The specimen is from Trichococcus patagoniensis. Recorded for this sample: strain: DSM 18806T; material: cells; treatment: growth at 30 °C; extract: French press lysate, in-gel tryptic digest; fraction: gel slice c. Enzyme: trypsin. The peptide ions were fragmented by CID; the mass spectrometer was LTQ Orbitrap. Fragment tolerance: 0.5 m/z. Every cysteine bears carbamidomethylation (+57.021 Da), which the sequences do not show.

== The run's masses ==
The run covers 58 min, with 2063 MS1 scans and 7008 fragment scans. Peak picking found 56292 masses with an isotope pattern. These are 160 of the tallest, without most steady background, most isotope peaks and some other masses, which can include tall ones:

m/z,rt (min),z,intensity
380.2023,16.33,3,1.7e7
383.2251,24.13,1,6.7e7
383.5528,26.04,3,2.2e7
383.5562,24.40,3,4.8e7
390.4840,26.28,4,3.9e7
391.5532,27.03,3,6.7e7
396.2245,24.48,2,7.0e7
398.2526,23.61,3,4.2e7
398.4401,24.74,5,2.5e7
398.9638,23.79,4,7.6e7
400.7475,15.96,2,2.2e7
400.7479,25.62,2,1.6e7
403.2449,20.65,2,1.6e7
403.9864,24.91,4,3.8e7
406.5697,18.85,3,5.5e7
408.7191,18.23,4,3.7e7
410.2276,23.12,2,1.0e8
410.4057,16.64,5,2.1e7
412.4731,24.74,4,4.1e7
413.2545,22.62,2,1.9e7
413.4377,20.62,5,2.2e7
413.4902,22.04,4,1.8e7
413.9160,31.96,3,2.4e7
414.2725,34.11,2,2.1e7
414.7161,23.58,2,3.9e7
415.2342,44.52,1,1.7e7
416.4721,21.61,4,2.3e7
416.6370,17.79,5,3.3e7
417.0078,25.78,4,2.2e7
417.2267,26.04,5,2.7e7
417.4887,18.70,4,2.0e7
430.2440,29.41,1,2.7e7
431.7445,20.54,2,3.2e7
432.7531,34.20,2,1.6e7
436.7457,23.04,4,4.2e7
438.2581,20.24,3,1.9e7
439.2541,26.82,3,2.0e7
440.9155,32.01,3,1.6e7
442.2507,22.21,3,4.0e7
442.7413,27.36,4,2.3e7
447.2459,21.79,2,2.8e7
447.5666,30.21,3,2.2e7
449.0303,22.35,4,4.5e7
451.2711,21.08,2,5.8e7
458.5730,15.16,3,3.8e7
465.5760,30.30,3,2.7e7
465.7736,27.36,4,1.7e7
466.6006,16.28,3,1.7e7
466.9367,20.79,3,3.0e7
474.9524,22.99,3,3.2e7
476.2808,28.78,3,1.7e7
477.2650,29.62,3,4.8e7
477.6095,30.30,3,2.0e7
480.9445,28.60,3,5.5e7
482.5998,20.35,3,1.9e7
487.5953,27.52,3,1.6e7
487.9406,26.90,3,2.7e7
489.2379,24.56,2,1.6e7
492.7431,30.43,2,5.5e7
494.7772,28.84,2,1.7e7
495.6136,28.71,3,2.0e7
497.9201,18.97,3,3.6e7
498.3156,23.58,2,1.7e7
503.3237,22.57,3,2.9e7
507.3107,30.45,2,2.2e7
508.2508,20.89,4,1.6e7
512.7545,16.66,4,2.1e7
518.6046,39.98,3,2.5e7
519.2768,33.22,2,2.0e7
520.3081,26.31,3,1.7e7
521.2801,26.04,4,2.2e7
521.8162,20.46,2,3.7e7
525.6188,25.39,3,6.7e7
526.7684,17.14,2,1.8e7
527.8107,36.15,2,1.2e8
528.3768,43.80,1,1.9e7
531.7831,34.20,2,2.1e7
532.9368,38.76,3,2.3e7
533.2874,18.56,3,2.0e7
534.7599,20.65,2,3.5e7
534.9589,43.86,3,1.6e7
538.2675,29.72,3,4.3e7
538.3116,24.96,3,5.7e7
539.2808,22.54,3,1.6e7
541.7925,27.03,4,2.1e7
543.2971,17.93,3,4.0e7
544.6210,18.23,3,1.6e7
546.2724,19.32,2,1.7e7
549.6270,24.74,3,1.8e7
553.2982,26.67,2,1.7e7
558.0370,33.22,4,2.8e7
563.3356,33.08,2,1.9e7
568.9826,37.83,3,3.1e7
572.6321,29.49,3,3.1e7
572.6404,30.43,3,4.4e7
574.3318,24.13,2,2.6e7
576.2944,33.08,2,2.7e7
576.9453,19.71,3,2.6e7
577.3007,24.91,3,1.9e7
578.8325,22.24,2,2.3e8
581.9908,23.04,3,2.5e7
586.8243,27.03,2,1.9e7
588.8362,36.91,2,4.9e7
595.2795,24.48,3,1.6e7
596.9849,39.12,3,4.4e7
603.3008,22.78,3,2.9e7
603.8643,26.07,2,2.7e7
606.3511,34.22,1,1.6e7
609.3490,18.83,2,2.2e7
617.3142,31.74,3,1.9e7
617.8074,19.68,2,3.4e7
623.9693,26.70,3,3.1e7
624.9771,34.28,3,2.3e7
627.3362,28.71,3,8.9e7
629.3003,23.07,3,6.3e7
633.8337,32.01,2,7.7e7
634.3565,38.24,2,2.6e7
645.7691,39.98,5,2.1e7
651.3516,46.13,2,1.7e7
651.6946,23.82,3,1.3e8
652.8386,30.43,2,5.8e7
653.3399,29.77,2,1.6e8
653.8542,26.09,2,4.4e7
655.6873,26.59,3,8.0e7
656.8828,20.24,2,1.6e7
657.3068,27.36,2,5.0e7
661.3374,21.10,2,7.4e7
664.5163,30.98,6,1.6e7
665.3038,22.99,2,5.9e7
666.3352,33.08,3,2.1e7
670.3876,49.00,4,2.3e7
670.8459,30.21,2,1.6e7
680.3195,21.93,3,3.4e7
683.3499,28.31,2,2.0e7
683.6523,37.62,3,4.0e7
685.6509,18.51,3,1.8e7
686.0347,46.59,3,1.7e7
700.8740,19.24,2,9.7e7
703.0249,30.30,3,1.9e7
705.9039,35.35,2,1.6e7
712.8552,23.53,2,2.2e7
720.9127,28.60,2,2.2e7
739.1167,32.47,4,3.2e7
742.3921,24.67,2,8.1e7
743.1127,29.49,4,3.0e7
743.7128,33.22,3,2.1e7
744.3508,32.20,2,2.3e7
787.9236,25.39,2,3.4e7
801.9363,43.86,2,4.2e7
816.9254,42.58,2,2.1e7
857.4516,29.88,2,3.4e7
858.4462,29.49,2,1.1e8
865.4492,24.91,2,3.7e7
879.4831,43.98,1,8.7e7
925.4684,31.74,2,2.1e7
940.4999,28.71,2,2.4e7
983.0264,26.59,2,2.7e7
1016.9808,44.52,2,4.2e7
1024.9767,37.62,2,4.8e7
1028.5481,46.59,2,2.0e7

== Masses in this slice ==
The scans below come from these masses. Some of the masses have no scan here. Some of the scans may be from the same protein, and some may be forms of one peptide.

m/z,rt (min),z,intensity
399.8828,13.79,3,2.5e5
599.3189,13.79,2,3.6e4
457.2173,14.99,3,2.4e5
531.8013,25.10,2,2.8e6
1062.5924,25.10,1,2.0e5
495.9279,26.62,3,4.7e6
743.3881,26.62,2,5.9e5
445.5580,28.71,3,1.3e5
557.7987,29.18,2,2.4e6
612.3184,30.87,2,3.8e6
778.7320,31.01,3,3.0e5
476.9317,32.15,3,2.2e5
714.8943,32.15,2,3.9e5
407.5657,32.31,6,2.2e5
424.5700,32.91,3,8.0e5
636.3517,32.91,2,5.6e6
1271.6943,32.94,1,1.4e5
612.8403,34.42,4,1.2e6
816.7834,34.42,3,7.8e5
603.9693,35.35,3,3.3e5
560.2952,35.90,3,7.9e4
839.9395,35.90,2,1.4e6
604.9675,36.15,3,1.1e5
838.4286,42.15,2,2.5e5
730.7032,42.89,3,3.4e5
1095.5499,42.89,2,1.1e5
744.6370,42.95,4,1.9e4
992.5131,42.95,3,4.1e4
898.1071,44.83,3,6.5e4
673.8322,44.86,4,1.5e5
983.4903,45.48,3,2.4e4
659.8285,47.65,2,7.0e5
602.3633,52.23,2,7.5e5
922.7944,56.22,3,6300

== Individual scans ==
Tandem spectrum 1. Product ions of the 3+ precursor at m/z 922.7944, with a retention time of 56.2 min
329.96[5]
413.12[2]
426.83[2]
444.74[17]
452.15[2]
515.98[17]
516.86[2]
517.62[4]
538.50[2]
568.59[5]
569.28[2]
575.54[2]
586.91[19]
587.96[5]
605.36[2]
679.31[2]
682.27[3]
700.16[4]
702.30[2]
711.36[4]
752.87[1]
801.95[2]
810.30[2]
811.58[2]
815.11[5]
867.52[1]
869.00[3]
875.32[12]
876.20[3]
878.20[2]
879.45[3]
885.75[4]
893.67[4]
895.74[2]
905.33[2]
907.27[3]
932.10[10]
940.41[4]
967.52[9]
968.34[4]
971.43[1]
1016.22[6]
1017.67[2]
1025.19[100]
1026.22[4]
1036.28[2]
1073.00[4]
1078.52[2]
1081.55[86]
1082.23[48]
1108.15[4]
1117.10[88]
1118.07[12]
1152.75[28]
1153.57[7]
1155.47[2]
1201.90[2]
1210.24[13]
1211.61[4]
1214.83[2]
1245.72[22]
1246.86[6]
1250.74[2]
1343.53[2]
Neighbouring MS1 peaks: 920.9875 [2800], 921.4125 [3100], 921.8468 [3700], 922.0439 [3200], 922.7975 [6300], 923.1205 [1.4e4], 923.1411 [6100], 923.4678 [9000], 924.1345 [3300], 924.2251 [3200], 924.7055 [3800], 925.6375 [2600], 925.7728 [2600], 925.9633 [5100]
Proposed sequence: EM(+15.99)ADAALDALEEAGLTITDFNKGNIK
Est. probability: 0.99
Protein: NH(3)-dependent NAD(+) synthetase (nadE, A0A2T5IMI2)
Identified fragments: 575.54 (y10++) | 875.32 (y16++) | 932.10 (y17++) | 967.52 (y18++) | 1025.19 (y19++) | 1081.55 (y20++) | 1117.10 (y21++) | 1152.75 (y22++) | 1210.24 (y23++) | 801.95 (y15-H2O++) | 1016.22 (y19-H2O++) | 1108.15 (y21-H2O++) | 515.98 (b5-H2O) | 516.86 (b5-H2O 13C)

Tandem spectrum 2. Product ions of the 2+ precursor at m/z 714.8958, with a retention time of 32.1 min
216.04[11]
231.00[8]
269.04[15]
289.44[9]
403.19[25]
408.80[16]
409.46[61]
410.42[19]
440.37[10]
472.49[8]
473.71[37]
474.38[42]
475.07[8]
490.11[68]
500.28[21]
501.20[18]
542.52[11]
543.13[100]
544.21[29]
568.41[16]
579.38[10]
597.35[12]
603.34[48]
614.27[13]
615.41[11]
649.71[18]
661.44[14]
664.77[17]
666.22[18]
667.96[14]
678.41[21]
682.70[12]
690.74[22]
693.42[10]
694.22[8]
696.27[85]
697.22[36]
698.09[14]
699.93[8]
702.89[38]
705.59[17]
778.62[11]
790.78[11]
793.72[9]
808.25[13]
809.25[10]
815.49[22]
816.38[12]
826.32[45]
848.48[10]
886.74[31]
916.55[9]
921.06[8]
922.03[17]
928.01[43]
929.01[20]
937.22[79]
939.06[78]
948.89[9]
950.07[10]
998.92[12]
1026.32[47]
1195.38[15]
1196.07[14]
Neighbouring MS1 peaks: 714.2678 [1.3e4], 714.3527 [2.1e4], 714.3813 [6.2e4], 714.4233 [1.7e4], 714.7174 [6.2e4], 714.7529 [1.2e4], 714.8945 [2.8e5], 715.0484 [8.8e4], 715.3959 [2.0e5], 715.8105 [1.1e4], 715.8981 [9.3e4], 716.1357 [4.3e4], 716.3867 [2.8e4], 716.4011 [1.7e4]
Proposed sequence: ANVDTLVIISNNR
Est. probability: 0.99
Protein: Cell division protein FtsZ (ftsZ, A0A2T5IR51)
Identified fragments: 403.19 (y3) | 490.11 (y4) | 603.34 (y5) | 815.49 (y7) | 614.27 (b6) | 826.32 (b8) | 1026.32 (b10) | 696.27 (b7-NH3) | 808.25 (b8-H2O) | 697.22 (b7-NH3 13C) | 816.38 (y7 13C)

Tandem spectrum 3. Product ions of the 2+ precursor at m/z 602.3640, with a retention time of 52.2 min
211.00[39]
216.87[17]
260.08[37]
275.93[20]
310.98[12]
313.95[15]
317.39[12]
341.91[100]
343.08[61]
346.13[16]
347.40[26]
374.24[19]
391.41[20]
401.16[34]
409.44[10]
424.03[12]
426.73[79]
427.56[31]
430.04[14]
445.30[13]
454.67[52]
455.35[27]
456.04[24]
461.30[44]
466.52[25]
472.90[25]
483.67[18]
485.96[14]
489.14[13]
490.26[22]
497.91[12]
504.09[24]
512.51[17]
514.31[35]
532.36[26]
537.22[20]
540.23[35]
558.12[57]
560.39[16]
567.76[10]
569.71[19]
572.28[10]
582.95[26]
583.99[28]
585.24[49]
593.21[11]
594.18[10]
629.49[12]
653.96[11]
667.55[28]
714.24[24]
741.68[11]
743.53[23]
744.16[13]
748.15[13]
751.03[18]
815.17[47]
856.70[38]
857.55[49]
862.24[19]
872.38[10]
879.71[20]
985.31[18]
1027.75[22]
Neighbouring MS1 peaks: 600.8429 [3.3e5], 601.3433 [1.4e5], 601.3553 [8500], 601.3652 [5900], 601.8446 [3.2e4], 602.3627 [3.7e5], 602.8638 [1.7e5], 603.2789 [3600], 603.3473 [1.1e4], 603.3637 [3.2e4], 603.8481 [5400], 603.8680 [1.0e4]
Proposed sequence: AFGLTIPLMLK
Est. probability: 0.99
Protein: Tyrosine--tRNA ligase (tyrS, A0A2T5IPC6)
Identified fragments: 260.08 (y2) | 504.09 (y4) | 714.24 (y6) | 815.17 (y7) | 985.31 (y9) | 275.93 (b3) | 490.26 (b5) | 585.24 (b6-H2O) | 593.21 (parent-H2O++)

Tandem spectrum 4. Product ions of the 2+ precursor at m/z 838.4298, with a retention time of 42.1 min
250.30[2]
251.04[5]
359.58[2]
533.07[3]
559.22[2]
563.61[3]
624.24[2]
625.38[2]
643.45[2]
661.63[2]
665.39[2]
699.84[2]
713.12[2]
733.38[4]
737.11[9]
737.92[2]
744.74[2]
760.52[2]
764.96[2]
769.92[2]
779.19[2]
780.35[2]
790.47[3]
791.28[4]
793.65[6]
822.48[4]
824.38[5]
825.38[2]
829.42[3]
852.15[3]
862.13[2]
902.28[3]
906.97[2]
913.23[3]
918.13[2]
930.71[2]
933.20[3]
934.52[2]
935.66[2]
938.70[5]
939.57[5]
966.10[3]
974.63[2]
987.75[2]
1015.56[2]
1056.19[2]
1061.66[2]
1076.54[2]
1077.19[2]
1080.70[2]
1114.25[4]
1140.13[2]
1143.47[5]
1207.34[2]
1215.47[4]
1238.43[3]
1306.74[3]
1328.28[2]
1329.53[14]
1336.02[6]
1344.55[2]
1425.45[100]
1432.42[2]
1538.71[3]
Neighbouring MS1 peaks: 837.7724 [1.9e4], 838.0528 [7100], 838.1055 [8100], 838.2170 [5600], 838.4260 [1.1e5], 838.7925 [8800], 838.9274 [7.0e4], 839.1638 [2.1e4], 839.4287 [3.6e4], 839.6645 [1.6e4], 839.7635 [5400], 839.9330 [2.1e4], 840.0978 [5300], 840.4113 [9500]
Proposed sequence: HLPITVYDGFWKEA
Est. probability: 0.99
Protein: NH(3)-dependent NAD(+) synthetase (nadE, A0A2T5IMI2)
Identified fragments: 533.07 (y4) | 737.11 (y6) | 852.15 (y7) | 1114.25 (y9) | 1215.47 (y10) | 1425.45 (y12) | 1538.71 (y13) | 769.92 (y13++) | 251.04 (b2) | 824.38 (b7) | 939.57 (b8) | 1143.47 (b10) | 1329.53 (b11) | 829.42 (parent-H2O++) | 737.92 (y6 13C) | 825.38 (b7 13C)

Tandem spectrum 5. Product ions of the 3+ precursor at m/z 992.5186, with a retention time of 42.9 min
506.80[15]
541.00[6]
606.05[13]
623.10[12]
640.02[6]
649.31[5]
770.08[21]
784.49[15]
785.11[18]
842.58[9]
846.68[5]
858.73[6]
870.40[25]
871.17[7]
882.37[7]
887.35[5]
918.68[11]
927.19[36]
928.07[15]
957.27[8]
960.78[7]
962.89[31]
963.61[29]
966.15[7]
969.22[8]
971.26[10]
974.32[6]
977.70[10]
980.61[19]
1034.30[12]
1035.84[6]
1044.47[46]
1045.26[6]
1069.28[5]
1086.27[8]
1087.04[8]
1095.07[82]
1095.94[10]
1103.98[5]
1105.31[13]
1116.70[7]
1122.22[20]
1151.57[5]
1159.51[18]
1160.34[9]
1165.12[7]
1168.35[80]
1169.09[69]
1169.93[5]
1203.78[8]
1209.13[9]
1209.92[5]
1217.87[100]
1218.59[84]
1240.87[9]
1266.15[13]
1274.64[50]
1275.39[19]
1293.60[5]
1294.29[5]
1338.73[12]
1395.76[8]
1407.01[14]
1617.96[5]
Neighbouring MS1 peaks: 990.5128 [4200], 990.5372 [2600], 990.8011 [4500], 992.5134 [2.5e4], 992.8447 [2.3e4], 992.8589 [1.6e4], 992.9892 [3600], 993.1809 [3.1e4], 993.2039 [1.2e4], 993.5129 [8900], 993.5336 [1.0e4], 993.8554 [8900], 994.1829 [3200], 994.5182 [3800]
Proposed sequence: ANNQIVFTYANGNPNGSIEDIAGIINKK
Est. probability: 0.90
Protein: Phosphoribosylformylglycinamidine synthase subunit PurQ (purQ, A0A2T5IIG9)
Identified fragments: 785.11 (y15++) | 927.19 (y18++) | 962.89 (y19++) | 1044.47 (y20++) | 1095.07 (y21++) | 1168.35 (y22++) | 1217.87 (y23++) | 1274.64 (y24++) | 1338.73 (y25++) | 1395.76 (y26++) | 969.22 (y27+++) | 1293.60 (b12) | 1294.29 (b25++) | 918.68 (y18-H2O++) | 1086.27 (y21-H2O++) | 1209.13 (y23-H2O++) | 870.40 (b8-H2O or y17++)

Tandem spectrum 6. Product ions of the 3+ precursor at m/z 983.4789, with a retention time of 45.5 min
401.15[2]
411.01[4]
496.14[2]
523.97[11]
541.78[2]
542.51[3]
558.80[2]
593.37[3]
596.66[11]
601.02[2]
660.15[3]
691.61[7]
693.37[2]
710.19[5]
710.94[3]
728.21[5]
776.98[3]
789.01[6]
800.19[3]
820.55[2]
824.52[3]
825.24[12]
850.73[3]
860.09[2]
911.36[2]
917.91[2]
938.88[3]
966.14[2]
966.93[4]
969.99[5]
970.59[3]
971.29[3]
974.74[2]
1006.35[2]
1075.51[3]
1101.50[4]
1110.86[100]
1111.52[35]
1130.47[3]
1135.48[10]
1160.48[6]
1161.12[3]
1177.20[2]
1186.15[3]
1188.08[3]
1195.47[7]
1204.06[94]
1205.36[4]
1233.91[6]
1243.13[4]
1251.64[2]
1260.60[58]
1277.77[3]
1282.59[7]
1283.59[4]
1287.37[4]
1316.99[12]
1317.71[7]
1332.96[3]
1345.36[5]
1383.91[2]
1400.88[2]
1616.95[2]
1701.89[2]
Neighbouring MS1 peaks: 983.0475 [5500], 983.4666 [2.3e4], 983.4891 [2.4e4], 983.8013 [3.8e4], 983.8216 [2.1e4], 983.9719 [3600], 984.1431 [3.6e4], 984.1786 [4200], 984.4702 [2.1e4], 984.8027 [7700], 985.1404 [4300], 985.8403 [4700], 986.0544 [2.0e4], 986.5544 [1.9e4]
Proposed sequence: EGEIISVPIAHGEGNYFCDAETLADLK
Est. probability: 0.99
Protein: Phosphoribosylformylglycinamidine synthase subunit PurQ (purQ, A0A2T5IIG9)
Identified fragments: 1135.48 (y10) | 1282.59 (y11) | 970.59 (y17++) | 1110.86 (y20++) | 1160.48 (y21++) | 1204.06 (y22++) | 1260.60 (y23++) | 1316.99 (y24++) | 728.21 (b7) | 825.24 (b8) | 411.01 (b4-H2O) | 523.97 (b5-H2O) | 710.19 (b7-H2O) | 401.15 (a4) | 1283.59 (y11 13C)

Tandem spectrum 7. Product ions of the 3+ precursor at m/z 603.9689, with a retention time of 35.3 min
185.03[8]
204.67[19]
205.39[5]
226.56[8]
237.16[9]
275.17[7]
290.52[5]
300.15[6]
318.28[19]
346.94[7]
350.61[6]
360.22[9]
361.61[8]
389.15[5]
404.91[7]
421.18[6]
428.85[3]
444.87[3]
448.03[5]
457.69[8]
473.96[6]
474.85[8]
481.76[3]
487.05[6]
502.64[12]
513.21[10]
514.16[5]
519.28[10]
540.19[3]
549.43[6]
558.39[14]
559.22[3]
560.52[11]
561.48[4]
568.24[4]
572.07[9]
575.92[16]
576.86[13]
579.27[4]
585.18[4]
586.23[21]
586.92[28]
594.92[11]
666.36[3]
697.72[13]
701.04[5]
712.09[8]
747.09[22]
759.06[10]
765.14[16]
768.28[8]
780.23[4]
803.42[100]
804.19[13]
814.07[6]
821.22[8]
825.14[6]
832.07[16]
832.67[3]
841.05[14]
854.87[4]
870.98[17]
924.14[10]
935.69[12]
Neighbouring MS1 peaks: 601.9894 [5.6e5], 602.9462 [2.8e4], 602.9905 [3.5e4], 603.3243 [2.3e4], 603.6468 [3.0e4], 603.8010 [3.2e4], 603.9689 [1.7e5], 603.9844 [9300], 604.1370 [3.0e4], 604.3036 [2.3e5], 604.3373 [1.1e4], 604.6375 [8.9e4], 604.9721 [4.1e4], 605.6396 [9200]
Proposed sequence: HFAGYDLNAHPGLVLGE
Est. probability: 0.70
Protein: tRNA N6-adenosine threonylcarbamoyltransferase (tsaD, A0A2T5I981), if the peptide is right
Identified fragments: 204.67 (y2) | 586.92 (y6) | 821.22 (y8) | 560.52 (y11++) | 575.92 (b5) | 747.09 (b14++) | 803.42 (b15++) | 832.07 (b16++)

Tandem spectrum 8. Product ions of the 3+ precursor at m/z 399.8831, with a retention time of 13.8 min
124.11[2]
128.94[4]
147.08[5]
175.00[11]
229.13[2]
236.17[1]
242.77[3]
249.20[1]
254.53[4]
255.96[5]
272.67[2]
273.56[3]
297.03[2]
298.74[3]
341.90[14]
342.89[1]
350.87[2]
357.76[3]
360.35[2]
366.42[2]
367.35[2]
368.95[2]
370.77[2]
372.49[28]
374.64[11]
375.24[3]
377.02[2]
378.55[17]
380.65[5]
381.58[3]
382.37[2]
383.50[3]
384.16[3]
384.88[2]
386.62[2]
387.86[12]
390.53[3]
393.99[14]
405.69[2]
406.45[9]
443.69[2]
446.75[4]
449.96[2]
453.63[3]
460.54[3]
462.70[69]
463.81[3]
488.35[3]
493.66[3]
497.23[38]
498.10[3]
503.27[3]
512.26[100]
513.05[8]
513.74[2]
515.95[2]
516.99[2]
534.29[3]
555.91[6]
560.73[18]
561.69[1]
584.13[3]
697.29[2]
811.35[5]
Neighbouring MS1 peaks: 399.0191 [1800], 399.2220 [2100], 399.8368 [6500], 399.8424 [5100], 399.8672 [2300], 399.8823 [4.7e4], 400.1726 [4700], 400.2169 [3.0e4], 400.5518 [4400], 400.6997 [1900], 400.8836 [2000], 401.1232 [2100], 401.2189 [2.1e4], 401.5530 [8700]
Proposed sequence: SSVINTVHNAR
Est. probability: 0.99
Protein: tRNA N6-adenosine threonylcarbamoyltransferase (tsaD, A0A2T5I981)
Identified fragments: 497.23 (y4) | 298.74 (y5++) | 697.29 (y6) | 811.35 (y7) | 406.45 (y7++) | 462.70 (y8++) | 555.91 (y10++) | 147.08 (a2) | 175.00 (y1 or b2) | 512.26 (y9++ or b10++) | 393.99 (parent-H2O+++) | 498.10 (y4 13C)

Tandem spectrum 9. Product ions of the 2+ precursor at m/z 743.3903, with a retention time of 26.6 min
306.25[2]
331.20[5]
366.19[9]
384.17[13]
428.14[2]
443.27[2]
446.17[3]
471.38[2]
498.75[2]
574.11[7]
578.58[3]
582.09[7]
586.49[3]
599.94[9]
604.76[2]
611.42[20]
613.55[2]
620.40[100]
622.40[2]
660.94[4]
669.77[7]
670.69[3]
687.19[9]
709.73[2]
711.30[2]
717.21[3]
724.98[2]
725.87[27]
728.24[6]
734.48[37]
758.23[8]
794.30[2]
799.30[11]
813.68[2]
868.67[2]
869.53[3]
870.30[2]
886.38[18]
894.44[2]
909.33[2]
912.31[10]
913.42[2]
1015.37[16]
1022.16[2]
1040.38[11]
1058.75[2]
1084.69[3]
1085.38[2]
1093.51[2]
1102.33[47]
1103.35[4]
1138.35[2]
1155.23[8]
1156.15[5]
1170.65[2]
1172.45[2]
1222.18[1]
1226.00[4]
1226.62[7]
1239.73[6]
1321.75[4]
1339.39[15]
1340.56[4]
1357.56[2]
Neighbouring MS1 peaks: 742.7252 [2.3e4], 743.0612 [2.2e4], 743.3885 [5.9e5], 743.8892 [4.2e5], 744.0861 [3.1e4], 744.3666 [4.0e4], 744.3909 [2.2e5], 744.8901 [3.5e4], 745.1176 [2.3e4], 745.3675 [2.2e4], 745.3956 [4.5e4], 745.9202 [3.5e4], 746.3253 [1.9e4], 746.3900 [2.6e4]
Proposed sequence: FVHSEQALQDALK
Est. probability: 0.99
Protein: Tyrosine--tRNA ligase (tyrS, A0A2T5IPC6)
Identified fragments: 331.20 (y3) | 446.17 (y4) | 574.11 (y5) | 687.19 (y6) | 758.23 (y7) | 886.38 (y8) | 1015.37 (y9) | 1102.33 (y10) | 620.40 (y11++) | 669.77 (y12++) | 384.17 (b3) | 599.94 (b5) | 728.24 (b6) | 799.30 (b7) | 912.31 (b8) | 1040.38 (b9) | 1155.23 (b10) | 1226.62 (b11) | 1339.39 (b12) | 428.14 (y4-H2O) | 611.42 (y11-H2O++) | 366.19 (b3-H2O) | 582.09 (b5-H2O) | 734.48 (parent-H2O++) | 913.42 (b8 13C) | 1103.35 (y10 13C) | 1156.15 (b10 13C) | 1340.56 (b12 13C)

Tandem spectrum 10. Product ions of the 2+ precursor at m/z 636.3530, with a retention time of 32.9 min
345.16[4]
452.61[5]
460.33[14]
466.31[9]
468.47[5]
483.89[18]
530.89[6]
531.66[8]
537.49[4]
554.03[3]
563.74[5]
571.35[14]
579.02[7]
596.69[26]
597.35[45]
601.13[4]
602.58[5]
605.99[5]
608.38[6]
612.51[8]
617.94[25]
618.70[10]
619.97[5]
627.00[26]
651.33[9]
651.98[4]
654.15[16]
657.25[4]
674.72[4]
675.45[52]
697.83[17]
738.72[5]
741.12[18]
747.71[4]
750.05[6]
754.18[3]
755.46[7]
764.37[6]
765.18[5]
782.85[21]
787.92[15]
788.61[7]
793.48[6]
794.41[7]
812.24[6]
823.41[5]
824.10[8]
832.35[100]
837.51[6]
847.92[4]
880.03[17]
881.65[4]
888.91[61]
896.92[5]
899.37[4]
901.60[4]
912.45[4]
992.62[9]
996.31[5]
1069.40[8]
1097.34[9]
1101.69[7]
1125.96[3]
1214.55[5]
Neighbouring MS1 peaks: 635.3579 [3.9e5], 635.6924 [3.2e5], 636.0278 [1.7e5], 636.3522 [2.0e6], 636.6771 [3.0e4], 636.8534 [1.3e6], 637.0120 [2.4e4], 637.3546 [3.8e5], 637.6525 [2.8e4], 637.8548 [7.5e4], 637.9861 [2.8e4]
Proposed sequence: AVEALLGSADGLR
Est. probability: 0.99
Protein: Phosphoribosylformylglycinamidine synthase subunit PurQ (purQ, A0A2T5IIG9)
Identified fragments: 345.16 (y3) | 460.33 (y4) | 617.94 (y6) | 675.45 (y7) | 597.35 (b6) | 654.15 (b7) | 741.12 (b8) | 812.24 (b9) | 1097.34 (b12) | 657.25 (y7-H2O) | 466.31 (b5-H2O) | 794.41 (b9-H2O) | 899.37 (a10) | 627.00 (parent-H2O++)

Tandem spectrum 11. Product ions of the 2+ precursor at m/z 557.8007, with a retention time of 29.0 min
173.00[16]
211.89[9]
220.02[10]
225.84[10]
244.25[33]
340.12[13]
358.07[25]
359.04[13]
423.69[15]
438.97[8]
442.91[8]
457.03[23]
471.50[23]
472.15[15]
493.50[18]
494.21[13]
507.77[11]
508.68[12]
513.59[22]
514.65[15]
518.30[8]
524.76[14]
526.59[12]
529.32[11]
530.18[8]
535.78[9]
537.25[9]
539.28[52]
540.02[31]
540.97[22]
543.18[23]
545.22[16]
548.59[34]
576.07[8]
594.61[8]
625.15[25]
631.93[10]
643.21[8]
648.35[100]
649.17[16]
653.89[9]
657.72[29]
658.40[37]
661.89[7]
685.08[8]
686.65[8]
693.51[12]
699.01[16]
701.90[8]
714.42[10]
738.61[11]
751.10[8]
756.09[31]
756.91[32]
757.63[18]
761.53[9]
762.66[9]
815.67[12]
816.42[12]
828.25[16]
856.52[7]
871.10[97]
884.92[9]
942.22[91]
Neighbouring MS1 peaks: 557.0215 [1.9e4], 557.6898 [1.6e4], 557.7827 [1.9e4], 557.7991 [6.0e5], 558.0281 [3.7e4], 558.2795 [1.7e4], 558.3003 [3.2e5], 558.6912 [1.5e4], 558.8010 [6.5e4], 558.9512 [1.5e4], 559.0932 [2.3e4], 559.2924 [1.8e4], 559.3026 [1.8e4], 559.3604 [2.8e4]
Proposed sequence: TAGGAVWLDPK
Est. probability: 0.99
Protein: Tyrosine--tRNA ligase (tyrS, A0A2T5IPC6)
Identified fragments: 244.25 (y2) | 472.15 (y4) | 658.40 (y5) | 828.25 (y7) | 942.22 (y9) | 173.00 (b2) | 358.07 (b5) | 457.03 (b6) | 643.21 (b7) | 756.09 (b8) | 871.10 (b9) | 211.89 (b3-H2O) | 438.97 (b6-H2O) | 625.15 (b7-H2O) | 548.59 (parent-H2O++)

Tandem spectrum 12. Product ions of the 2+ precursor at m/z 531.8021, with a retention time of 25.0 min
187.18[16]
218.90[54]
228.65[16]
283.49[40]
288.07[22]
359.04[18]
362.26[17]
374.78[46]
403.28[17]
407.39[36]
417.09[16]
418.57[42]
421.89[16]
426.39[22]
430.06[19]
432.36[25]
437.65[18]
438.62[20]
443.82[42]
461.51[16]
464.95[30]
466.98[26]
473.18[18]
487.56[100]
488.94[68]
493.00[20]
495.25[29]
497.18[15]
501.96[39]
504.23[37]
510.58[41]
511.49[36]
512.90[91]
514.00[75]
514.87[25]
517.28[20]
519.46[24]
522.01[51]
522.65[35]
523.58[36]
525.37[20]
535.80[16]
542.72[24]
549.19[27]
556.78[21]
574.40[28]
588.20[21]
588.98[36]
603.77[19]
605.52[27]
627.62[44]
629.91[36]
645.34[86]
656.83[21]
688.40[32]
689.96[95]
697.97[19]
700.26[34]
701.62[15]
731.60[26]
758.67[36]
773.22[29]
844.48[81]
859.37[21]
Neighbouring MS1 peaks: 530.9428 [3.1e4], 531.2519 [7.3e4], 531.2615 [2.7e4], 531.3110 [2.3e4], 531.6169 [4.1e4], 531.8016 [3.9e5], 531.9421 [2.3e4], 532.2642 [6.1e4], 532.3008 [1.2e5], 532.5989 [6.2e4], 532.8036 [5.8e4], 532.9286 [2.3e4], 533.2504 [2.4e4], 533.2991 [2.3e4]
Proposed sequence: FAAQAVLGSAK
Est. probability: 0.99
Protein: Pyrroline-5-carboxylate reductase (proC, A0A2T5IQG6)
Identified fragments: 362.26 (y4) | 574.40 (y6) | 645.34 (y7) | 844.48 (y9) | 218.90 (b2) | 588.20 (b6) | 288.07 (y3-NH3 or y6++) | 522.65 (parent-H2O++)

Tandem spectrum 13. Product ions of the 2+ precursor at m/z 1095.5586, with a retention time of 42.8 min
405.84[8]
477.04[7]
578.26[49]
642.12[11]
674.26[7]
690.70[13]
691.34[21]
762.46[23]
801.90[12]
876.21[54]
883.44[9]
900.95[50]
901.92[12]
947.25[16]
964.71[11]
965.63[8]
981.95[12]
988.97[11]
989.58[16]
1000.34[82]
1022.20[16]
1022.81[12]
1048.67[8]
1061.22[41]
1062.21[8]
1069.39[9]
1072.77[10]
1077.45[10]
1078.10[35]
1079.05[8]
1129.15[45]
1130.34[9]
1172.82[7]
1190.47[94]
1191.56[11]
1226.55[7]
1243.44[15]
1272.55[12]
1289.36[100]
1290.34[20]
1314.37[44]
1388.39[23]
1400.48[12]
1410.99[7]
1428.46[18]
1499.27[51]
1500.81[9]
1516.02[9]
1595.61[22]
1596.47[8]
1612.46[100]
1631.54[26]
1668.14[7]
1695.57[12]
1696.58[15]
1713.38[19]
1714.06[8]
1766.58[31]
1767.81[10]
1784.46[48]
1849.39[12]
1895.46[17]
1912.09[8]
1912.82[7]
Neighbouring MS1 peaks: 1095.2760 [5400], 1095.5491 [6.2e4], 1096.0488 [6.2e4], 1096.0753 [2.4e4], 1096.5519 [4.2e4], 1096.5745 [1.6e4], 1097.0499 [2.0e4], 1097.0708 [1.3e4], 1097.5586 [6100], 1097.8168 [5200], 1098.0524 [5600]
Proposed sequence: VLQSMDQVVENANALTAQMK
Est. probability: 0.99
Protein: Tyrosine--tRNA ligase (tyrS, A0A2T5IPC6)
Identified fragments: 405.84 (y3) | 477.04 (y4) | 578.26 (y5) | 691.34 (y6) | 876.21 (y8) | 947.25 (y9) | 1061.22 (y10) | 1190.47 (y11) | 1289.36 (y12) | 1388.39 (y13) | 1631.54 (y15) | 1849.39 (y17) | 989.58 (y18++) | 801.90 (b7) | 900.95 (b8) | 1000.34 (b9) | 1129.15 (b10) | 1243.44 (b11) | 1314.37 (b12) | 1428.46 (b13) | 1499.27 (b14) | 1612.46 (b15) | 1713.38 (b16) | 1784.46 (b17) | 1912.82 (b18) | 1226.55 (b11-NH3) | 1595.61 (b15-NH3) | 1695.57 (b16-H2O) | 1696.58 (b16-NH3) | 1766.58 (b17-H2O) | 1400.48 (a13) | 901.92 (b8 13C) | 1062.21 (y10 13C) | 1130.34 (b10 13C) | 1191.56 (y11 13C) | 1290.34 (y12 13C) | 1596.47 (b15-NH3 13C)

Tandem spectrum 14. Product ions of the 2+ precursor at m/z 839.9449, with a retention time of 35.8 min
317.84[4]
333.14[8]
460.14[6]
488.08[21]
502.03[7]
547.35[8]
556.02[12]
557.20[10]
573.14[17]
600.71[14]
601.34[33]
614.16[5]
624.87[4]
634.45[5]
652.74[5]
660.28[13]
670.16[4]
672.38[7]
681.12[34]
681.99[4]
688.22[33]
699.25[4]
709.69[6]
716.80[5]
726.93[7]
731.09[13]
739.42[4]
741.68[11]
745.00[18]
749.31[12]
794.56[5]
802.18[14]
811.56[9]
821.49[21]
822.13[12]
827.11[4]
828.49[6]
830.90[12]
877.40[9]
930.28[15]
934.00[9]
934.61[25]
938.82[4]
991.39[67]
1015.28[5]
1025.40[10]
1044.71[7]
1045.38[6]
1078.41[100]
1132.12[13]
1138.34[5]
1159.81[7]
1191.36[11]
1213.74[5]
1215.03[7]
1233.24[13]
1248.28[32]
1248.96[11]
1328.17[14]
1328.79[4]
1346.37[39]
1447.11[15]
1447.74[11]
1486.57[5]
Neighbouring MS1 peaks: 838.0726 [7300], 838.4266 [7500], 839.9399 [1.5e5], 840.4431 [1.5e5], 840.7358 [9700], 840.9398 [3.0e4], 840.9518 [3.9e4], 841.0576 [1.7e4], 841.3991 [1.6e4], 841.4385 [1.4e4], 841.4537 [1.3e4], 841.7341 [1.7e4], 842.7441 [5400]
Proposed sequence: AFVLGISGGQDSTLTGR
Est. probability: 0.99
Protein: NH(3)-dependent NAD(+) synthetase (nadE, A0A2T5IMI2)
Identified fragments: 333.14 (y3) | 547.35 (y5) | 749.31 (y7) | 877.40 (y8) | 991.39 (y10) | 1078.41 (y11) | 1191.36 (y12) | 1248.28 (y13) | 624.87 (y13++) | 681.12 (y14++) | 317.84 (b3) | 488.08 (b5) | 601.34 (b6) | 688.22 (b7) | 745.00 (b8) | 802.18 (b9) | 930.28 (b10) | 1045.38 (b11) | 1132.12 (b12) | 1233.24 (b13) | 1346.37 (b14) | 1447.74 (b15) | 670.16 (b7-H2O) | 1486.57 (b16-H2O) | 460.14 (a5) | 573.14 (a6) | 660.28 (a7) | 731.09 (y7-H2O or y15++) | 830.90 (parent-H2O++)

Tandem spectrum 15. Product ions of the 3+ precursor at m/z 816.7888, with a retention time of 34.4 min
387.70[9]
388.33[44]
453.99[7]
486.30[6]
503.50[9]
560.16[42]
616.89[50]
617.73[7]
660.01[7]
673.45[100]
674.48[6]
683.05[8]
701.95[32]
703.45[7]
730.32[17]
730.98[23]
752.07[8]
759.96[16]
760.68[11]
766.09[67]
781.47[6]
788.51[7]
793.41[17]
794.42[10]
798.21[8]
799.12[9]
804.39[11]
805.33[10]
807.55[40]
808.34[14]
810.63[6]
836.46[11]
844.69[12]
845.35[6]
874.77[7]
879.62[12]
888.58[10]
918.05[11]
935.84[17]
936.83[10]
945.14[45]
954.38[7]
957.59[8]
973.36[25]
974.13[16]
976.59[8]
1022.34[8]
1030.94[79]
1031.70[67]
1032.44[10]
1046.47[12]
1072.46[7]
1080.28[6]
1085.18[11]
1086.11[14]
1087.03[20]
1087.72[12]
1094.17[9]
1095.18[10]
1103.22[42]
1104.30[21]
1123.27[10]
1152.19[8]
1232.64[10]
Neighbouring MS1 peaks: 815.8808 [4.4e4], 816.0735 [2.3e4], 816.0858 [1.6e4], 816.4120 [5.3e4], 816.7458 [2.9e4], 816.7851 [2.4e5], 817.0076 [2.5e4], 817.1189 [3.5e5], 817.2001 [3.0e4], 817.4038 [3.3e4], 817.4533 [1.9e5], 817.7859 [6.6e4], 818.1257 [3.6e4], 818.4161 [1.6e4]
Proposed sequence: FQLAGHRPVILIGGATGSIGDPSGK
Est. probability: 0.99
Protein: Tyrosine--tRNA ligase (tyrS, A0A2T5IPC6)
Identified fragments: 388.33 (y4) | 560.16 (y6) | 1046.47 (y12) | 1103.22 (y13) | 1087.03 (y23++) | 1232.64 (b11) | 616.89 (b11++) | 701.95 (b13++) | 730.32 (b14++) | 766.09 (b15++) | 888.58 (b18++) | 945.14 (b19++) | 973.36 (b20++) | 1123.27 (b23++) | 957.59 (y20-H2O++) | 793.41 (b7-NH3) | 807.55 (b16-H2O++) | 673.45 (b12++ or y7) | 1030.94 (b21++ or y22++) | 794.42 (b7-NH3 13C) | 1104.30 (y13 13C)

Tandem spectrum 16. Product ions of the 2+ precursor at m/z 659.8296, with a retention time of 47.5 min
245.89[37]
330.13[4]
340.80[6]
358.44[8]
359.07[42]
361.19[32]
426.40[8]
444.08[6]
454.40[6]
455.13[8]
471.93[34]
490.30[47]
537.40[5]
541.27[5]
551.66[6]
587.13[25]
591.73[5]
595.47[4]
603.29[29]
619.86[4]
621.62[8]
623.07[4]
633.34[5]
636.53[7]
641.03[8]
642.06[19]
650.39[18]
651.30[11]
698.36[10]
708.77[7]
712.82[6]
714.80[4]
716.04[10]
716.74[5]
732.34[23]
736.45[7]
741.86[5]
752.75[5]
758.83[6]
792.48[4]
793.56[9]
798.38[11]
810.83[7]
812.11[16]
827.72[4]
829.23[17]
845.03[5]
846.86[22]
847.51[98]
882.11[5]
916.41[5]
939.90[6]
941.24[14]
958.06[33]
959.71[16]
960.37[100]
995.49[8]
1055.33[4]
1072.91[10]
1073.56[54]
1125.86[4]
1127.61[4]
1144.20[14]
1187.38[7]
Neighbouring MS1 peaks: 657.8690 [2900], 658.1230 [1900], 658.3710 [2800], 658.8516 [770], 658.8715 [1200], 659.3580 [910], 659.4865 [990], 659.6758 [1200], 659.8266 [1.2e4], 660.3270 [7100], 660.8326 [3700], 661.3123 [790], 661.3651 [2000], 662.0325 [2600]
Proposed sequence: MNIIDELEWR
Est. probability: 0.99
Protein: Tyrosine--tRNA ligase (tyrS, A0A2T5IPC6)
Identified fragments: 361.19 (y2) | 490.30 (y3) | 603.29 (y4) | 732.34 (y5) | 847.51 (y6) | 960.37 (y7) | 1073.56 (y8) | 537.40 (y8++) | 1187.38 (y9) | 245.89 (b2) | 359.07 (b3) | 587.13 (b5) | 716.04 (b6) | 829.23 (b7) | 958.06 (b8) | 1144.20 (b9) | 1055.33 (y8-H2O) | 455.13 (b4-NH3) | 698.36 (b6-H2O) | 941.24 (b8-NH3) | 444.08 (a4) | 471.93 (b4 or y7-H2O++)

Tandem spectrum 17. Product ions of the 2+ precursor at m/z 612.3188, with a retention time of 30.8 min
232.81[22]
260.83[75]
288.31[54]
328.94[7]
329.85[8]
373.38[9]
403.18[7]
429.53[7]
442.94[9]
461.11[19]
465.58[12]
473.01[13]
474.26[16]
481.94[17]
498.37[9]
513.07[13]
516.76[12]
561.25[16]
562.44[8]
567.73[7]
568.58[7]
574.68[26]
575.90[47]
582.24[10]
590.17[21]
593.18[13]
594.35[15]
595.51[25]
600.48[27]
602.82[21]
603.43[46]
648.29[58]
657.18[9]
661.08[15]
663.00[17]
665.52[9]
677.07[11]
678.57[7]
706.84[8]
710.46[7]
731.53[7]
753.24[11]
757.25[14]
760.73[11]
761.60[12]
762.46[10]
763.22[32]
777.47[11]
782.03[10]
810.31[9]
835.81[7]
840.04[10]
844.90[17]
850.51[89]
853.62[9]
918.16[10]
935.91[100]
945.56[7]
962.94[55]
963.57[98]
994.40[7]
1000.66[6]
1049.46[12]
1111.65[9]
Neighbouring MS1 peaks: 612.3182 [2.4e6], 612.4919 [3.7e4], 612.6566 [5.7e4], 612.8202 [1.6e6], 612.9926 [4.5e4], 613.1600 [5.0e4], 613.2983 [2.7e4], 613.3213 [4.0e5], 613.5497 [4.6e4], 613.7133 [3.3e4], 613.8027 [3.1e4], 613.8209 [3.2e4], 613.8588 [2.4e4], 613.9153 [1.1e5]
Proposed sequence: LFLSDSSADIR
Est. probability: 0.99
Protein: Tyrosine--tRNA ligase (tyrS, A0A2T5IPC6)
Identified fragments: 288.31 (y2) | 403.18 (y3) | 474.26 (y4) | 561.25 (y5) | 648.29 (y6) | 763.22 (y7) | 850.51 (y8) | 963.57 (y9) | 260.83 (b2) | 461.11 (b4) | 1049.46 (b10) | 945.56 (y9-H2O) | 603.43 (parent-H2O++) | 562.44 (y5 13C)

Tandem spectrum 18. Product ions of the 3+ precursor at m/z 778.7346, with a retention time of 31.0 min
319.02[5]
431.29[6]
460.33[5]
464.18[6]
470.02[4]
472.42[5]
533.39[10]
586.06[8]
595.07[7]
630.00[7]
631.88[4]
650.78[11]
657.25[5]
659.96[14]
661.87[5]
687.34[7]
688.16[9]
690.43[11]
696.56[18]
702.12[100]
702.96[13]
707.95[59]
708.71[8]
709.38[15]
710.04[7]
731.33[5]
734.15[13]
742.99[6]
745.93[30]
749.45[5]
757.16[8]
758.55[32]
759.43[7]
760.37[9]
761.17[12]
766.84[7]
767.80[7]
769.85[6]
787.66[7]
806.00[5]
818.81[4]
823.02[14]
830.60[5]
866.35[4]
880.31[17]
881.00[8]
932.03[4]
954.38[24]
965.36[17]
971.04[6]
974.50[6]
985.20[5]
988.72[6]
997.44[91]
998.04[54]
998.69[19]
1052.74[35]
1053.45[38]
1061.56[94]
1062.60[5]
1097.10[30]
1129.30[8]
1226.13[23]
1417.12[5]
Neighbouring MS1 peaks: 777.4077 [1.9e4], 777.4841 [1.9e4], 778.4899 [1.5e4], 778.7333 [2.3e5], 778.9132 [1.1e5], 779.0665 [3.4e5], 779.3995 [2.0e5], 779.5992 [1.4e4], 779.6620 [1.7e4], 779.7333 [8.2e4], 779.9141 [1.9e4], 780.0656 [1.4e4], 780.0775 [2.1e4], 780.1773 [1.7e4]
Proposed sequence: VLQSM(+15.99)DQVVENANALTAQMKK
Est. probability: 0.90
Protein: Tyrosine--tRNA ligase (tyrS, A0A2T5IPC6)
Identified fragments: 659.96 (y12++) | 709.38 (y13++) | 823.02 (y15++) | 880.31 (y16++) | 954.38 (y17++) | 997.44 (y18++) | 1061.56 (y19++) | 707.95 (y19+++) | 745.93 (y20+++) | 690.43 (b6) | 758.55 (b14++) | 965.36 (b18++) | 650.78 (y12-H2O++) | 1052.74 (y19-H2O++) | 749.45 (b14-H2O++) | 806.00 (b15-H2O++)

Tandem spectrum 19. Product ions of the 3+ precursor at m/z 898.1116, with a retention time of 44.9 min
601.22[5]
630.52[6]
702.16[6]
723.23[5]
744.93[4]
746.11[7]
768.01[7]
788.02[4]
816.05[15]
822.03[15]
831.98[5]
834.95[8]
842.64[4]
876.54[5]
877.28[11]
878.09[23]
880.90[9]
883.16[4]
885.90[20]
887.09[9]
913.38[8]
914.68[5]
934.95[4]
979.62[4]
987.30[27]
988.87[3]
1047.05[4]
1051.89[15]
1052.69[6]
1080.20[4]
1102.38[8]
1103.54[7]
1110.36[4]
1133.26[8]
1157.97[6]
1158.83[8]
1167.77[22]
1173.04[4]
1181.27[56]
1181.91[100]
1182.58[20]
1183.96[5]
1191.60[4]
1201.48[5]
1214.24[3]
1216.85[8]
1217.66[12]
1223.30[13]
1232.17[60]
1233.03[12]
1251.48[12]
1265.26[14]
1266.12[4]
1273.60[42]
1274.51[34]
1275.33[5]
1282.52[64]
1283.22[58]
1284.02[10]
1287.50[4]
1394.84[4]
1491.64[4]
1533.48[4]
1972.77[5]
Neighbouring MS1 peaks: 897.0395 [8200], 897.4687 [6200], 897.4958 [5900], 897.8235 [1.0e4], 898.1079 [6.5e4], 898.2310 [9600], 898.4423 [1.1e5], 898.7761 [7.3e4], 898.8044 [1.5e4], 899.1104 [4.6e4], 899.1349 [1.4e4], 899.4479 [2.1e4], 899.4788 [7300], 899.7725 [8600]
Proposed sequence: KTTPYEFYQFWVNQDDRDVIK
Est. probability: 0.99
Protein: Tyrosine--tRNA ligase (tyrS, A0A2T5IPC6)
Identified fragments: 630.52 (y5) | 1102.38 (y9) | 1201.48 (y10) | 601.22 (y10++) | 768.01 (y12++) | 831.98 (y13++) | 913.38 (y14++) | 1972.77 (y15) | 987.30 (y15++) | 1051.89 (y16++) | 1133.26 (y17++) | 1181.91 (y18++) | 1232.17 (y19++) | 822.03 (y19+++) | 1282.52 (y20++) | 1491.64 (b11) | 1110.36 (b17++) | 1167.77 (b18++) | 1216.85 (b19++) | 1273.60 (b20++) | 1223.30 (y19-H2O++) | 816.05 (y19-H2O+++ or y19-NH3+++) | 1103.54 (y9 13C)

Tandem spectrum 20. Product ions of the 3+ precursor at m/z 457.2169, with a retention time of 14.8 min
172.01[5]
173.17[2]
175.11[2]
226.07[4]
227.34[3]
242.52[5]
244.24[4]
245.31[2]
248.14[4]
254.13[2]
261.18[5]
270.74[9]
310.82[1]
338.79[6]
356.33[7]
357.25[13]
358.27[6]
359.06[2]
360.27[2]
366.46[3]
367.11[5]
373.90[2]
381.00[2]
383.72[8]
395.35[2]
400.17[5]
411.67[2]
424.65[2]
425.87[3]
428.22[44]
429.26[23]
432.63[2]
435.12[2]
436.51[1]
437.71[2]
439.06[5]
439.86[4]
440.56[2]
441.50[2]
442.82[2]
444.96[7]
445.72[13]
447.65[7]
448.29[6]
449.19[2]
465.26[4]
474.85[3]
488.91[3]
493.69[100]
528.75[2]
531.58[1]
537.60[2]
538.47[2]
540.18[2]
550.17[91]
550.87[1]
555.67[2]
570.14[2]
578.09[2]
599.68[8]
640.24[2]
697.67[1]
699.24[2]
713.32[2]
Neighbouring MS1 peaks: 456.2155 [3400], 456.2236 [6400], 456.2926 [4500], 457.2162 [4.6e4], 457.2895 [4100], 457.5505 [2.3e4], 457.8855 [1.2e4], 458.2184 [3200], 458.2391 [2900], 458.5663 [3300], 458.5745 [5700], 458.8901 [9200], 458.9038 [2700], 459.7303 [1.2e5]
Proposed sequence: GNVLGM(+15.99)M(+15.99)PHPER
Est. probability: 0.95
Protein: Phosphoribosylformylglycinamidine synthase subunit PurQ (purQ, A0A2T5IIG9)
Identified fragments: 465.26 (y7++) | 493.69 (y8++) | 550.17 (y9++) | 599.68 (y10++) | 172.01 (b2)

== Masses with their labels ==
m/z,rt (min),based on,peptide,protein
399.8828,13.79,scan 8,SSVINTVHNAR,tsaD
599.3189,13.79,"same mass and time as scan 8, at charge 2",SSVINTVHNAR,tsaD
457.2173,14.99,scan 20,GNVLGM(+15.99)M(+15.99)PHPER,purQ
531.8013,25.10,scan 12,FAAQAVLGSAK,proC
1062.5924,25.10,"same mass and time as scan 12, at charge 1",FAAQAVLGSAK,proC
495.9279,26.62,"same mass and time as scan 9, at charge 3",FVHSEQALQDALK,tyrS
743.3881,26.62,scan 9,FVHSEQALQDALK,tyrS
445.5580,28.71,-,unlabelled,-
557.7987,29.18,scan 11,TAGGAVWLDPK,tyrS
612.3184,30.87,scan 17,LFLSDSSADIR,tyrS
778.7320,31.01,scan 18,VLQSM(+15.99)DQVVENANALTAQMKK,tyrS
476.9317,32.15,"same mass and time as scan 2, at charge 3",ANVDTLVIISNNR,ftsZ
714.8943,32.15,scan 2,ANVDTLVIISNNR,ftsZ
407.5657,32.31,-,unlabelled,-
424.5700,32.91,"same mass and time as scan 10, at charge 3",AVEALLGSADGLR,purQ
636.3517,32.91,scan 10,AVEALLGSADGLR,purQ
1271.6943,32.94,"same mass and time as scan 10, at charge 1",AVEALLGSADGLR,purQ
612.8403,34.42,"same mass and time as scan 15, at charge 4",FQLAGHRPVILIGGATGSIGDPSGK,tyrS
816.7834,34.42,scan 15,FQLAGHRPVILIGGATGSIGDPSGK,tyrS
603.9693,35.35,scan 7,HFAGYDLNAHPGLVLGE (uncertain),"tsaD, if the peptide is right"
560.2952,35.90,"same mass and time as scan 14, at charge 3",AFVLGISGGQDSTLTGR,nadE
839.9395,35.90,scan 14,AFVLGISGGQDSTLTGR,nadE
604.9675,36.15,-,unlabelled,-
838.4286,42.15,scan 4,HLPITVYDGFWKEA,nadE
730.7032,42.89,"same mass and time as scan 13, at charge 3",VLQSMDQVVENANALTAQMK,tyrS
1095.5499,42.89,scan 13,VLQSMDQVVENANALTAQMK,tyrS
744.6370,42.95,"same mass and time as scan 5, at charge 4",ANNQIVFTYANGNPNGSIEDIAGIINKK,purQ
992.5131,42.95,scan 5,ANNQIVFTYANGNPNGSIEDIAGIINKK,purQ
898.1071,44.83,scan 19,KTTPYEFYQFWVNQDDRDVIK,tyrS
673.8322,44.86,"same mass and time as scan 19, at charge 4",KTTPYEFYQFWVNQDDRDVIK,tyrS
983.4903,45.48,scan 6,EGEIISVPIAHGEGNYFCDAETLADLK,purQ
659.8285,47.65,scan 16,MNIIDELEWR,tyrS
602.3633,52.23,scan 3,AFGLTIPLMLK,tyrS
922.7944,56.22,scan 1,EM(+15.99)ADAALDALEEAGLTITDFNKGNIK,nadE

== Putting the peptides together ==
- Scans 1, 4 and 14: 3 peptides of NH(3)-dependent NAD(+) synthetase (nadE, A0A2T5IMI2). These scans cover residues 43-59, 114-139 and 264-277 of its 277 residues.
- Scans 3, 9, 11, 13, 15, 16, 17, 18 and 19: 9 peptides of Tyrosine--tRNA ligase (tyrS, A0A2T5IPC6). These scans cover residues 1-10, 58-82, 87-118, 215-225, 234-265 and 305-317 of its 420 residues.
- Scans 5, 6, 10 and 20: 4 peptides of Phosphoribosylformylglycinamidine synthase subunit PurQ (purQ, A0A2T5IIG9). These scans cover residues 132-211 of its 226 residues.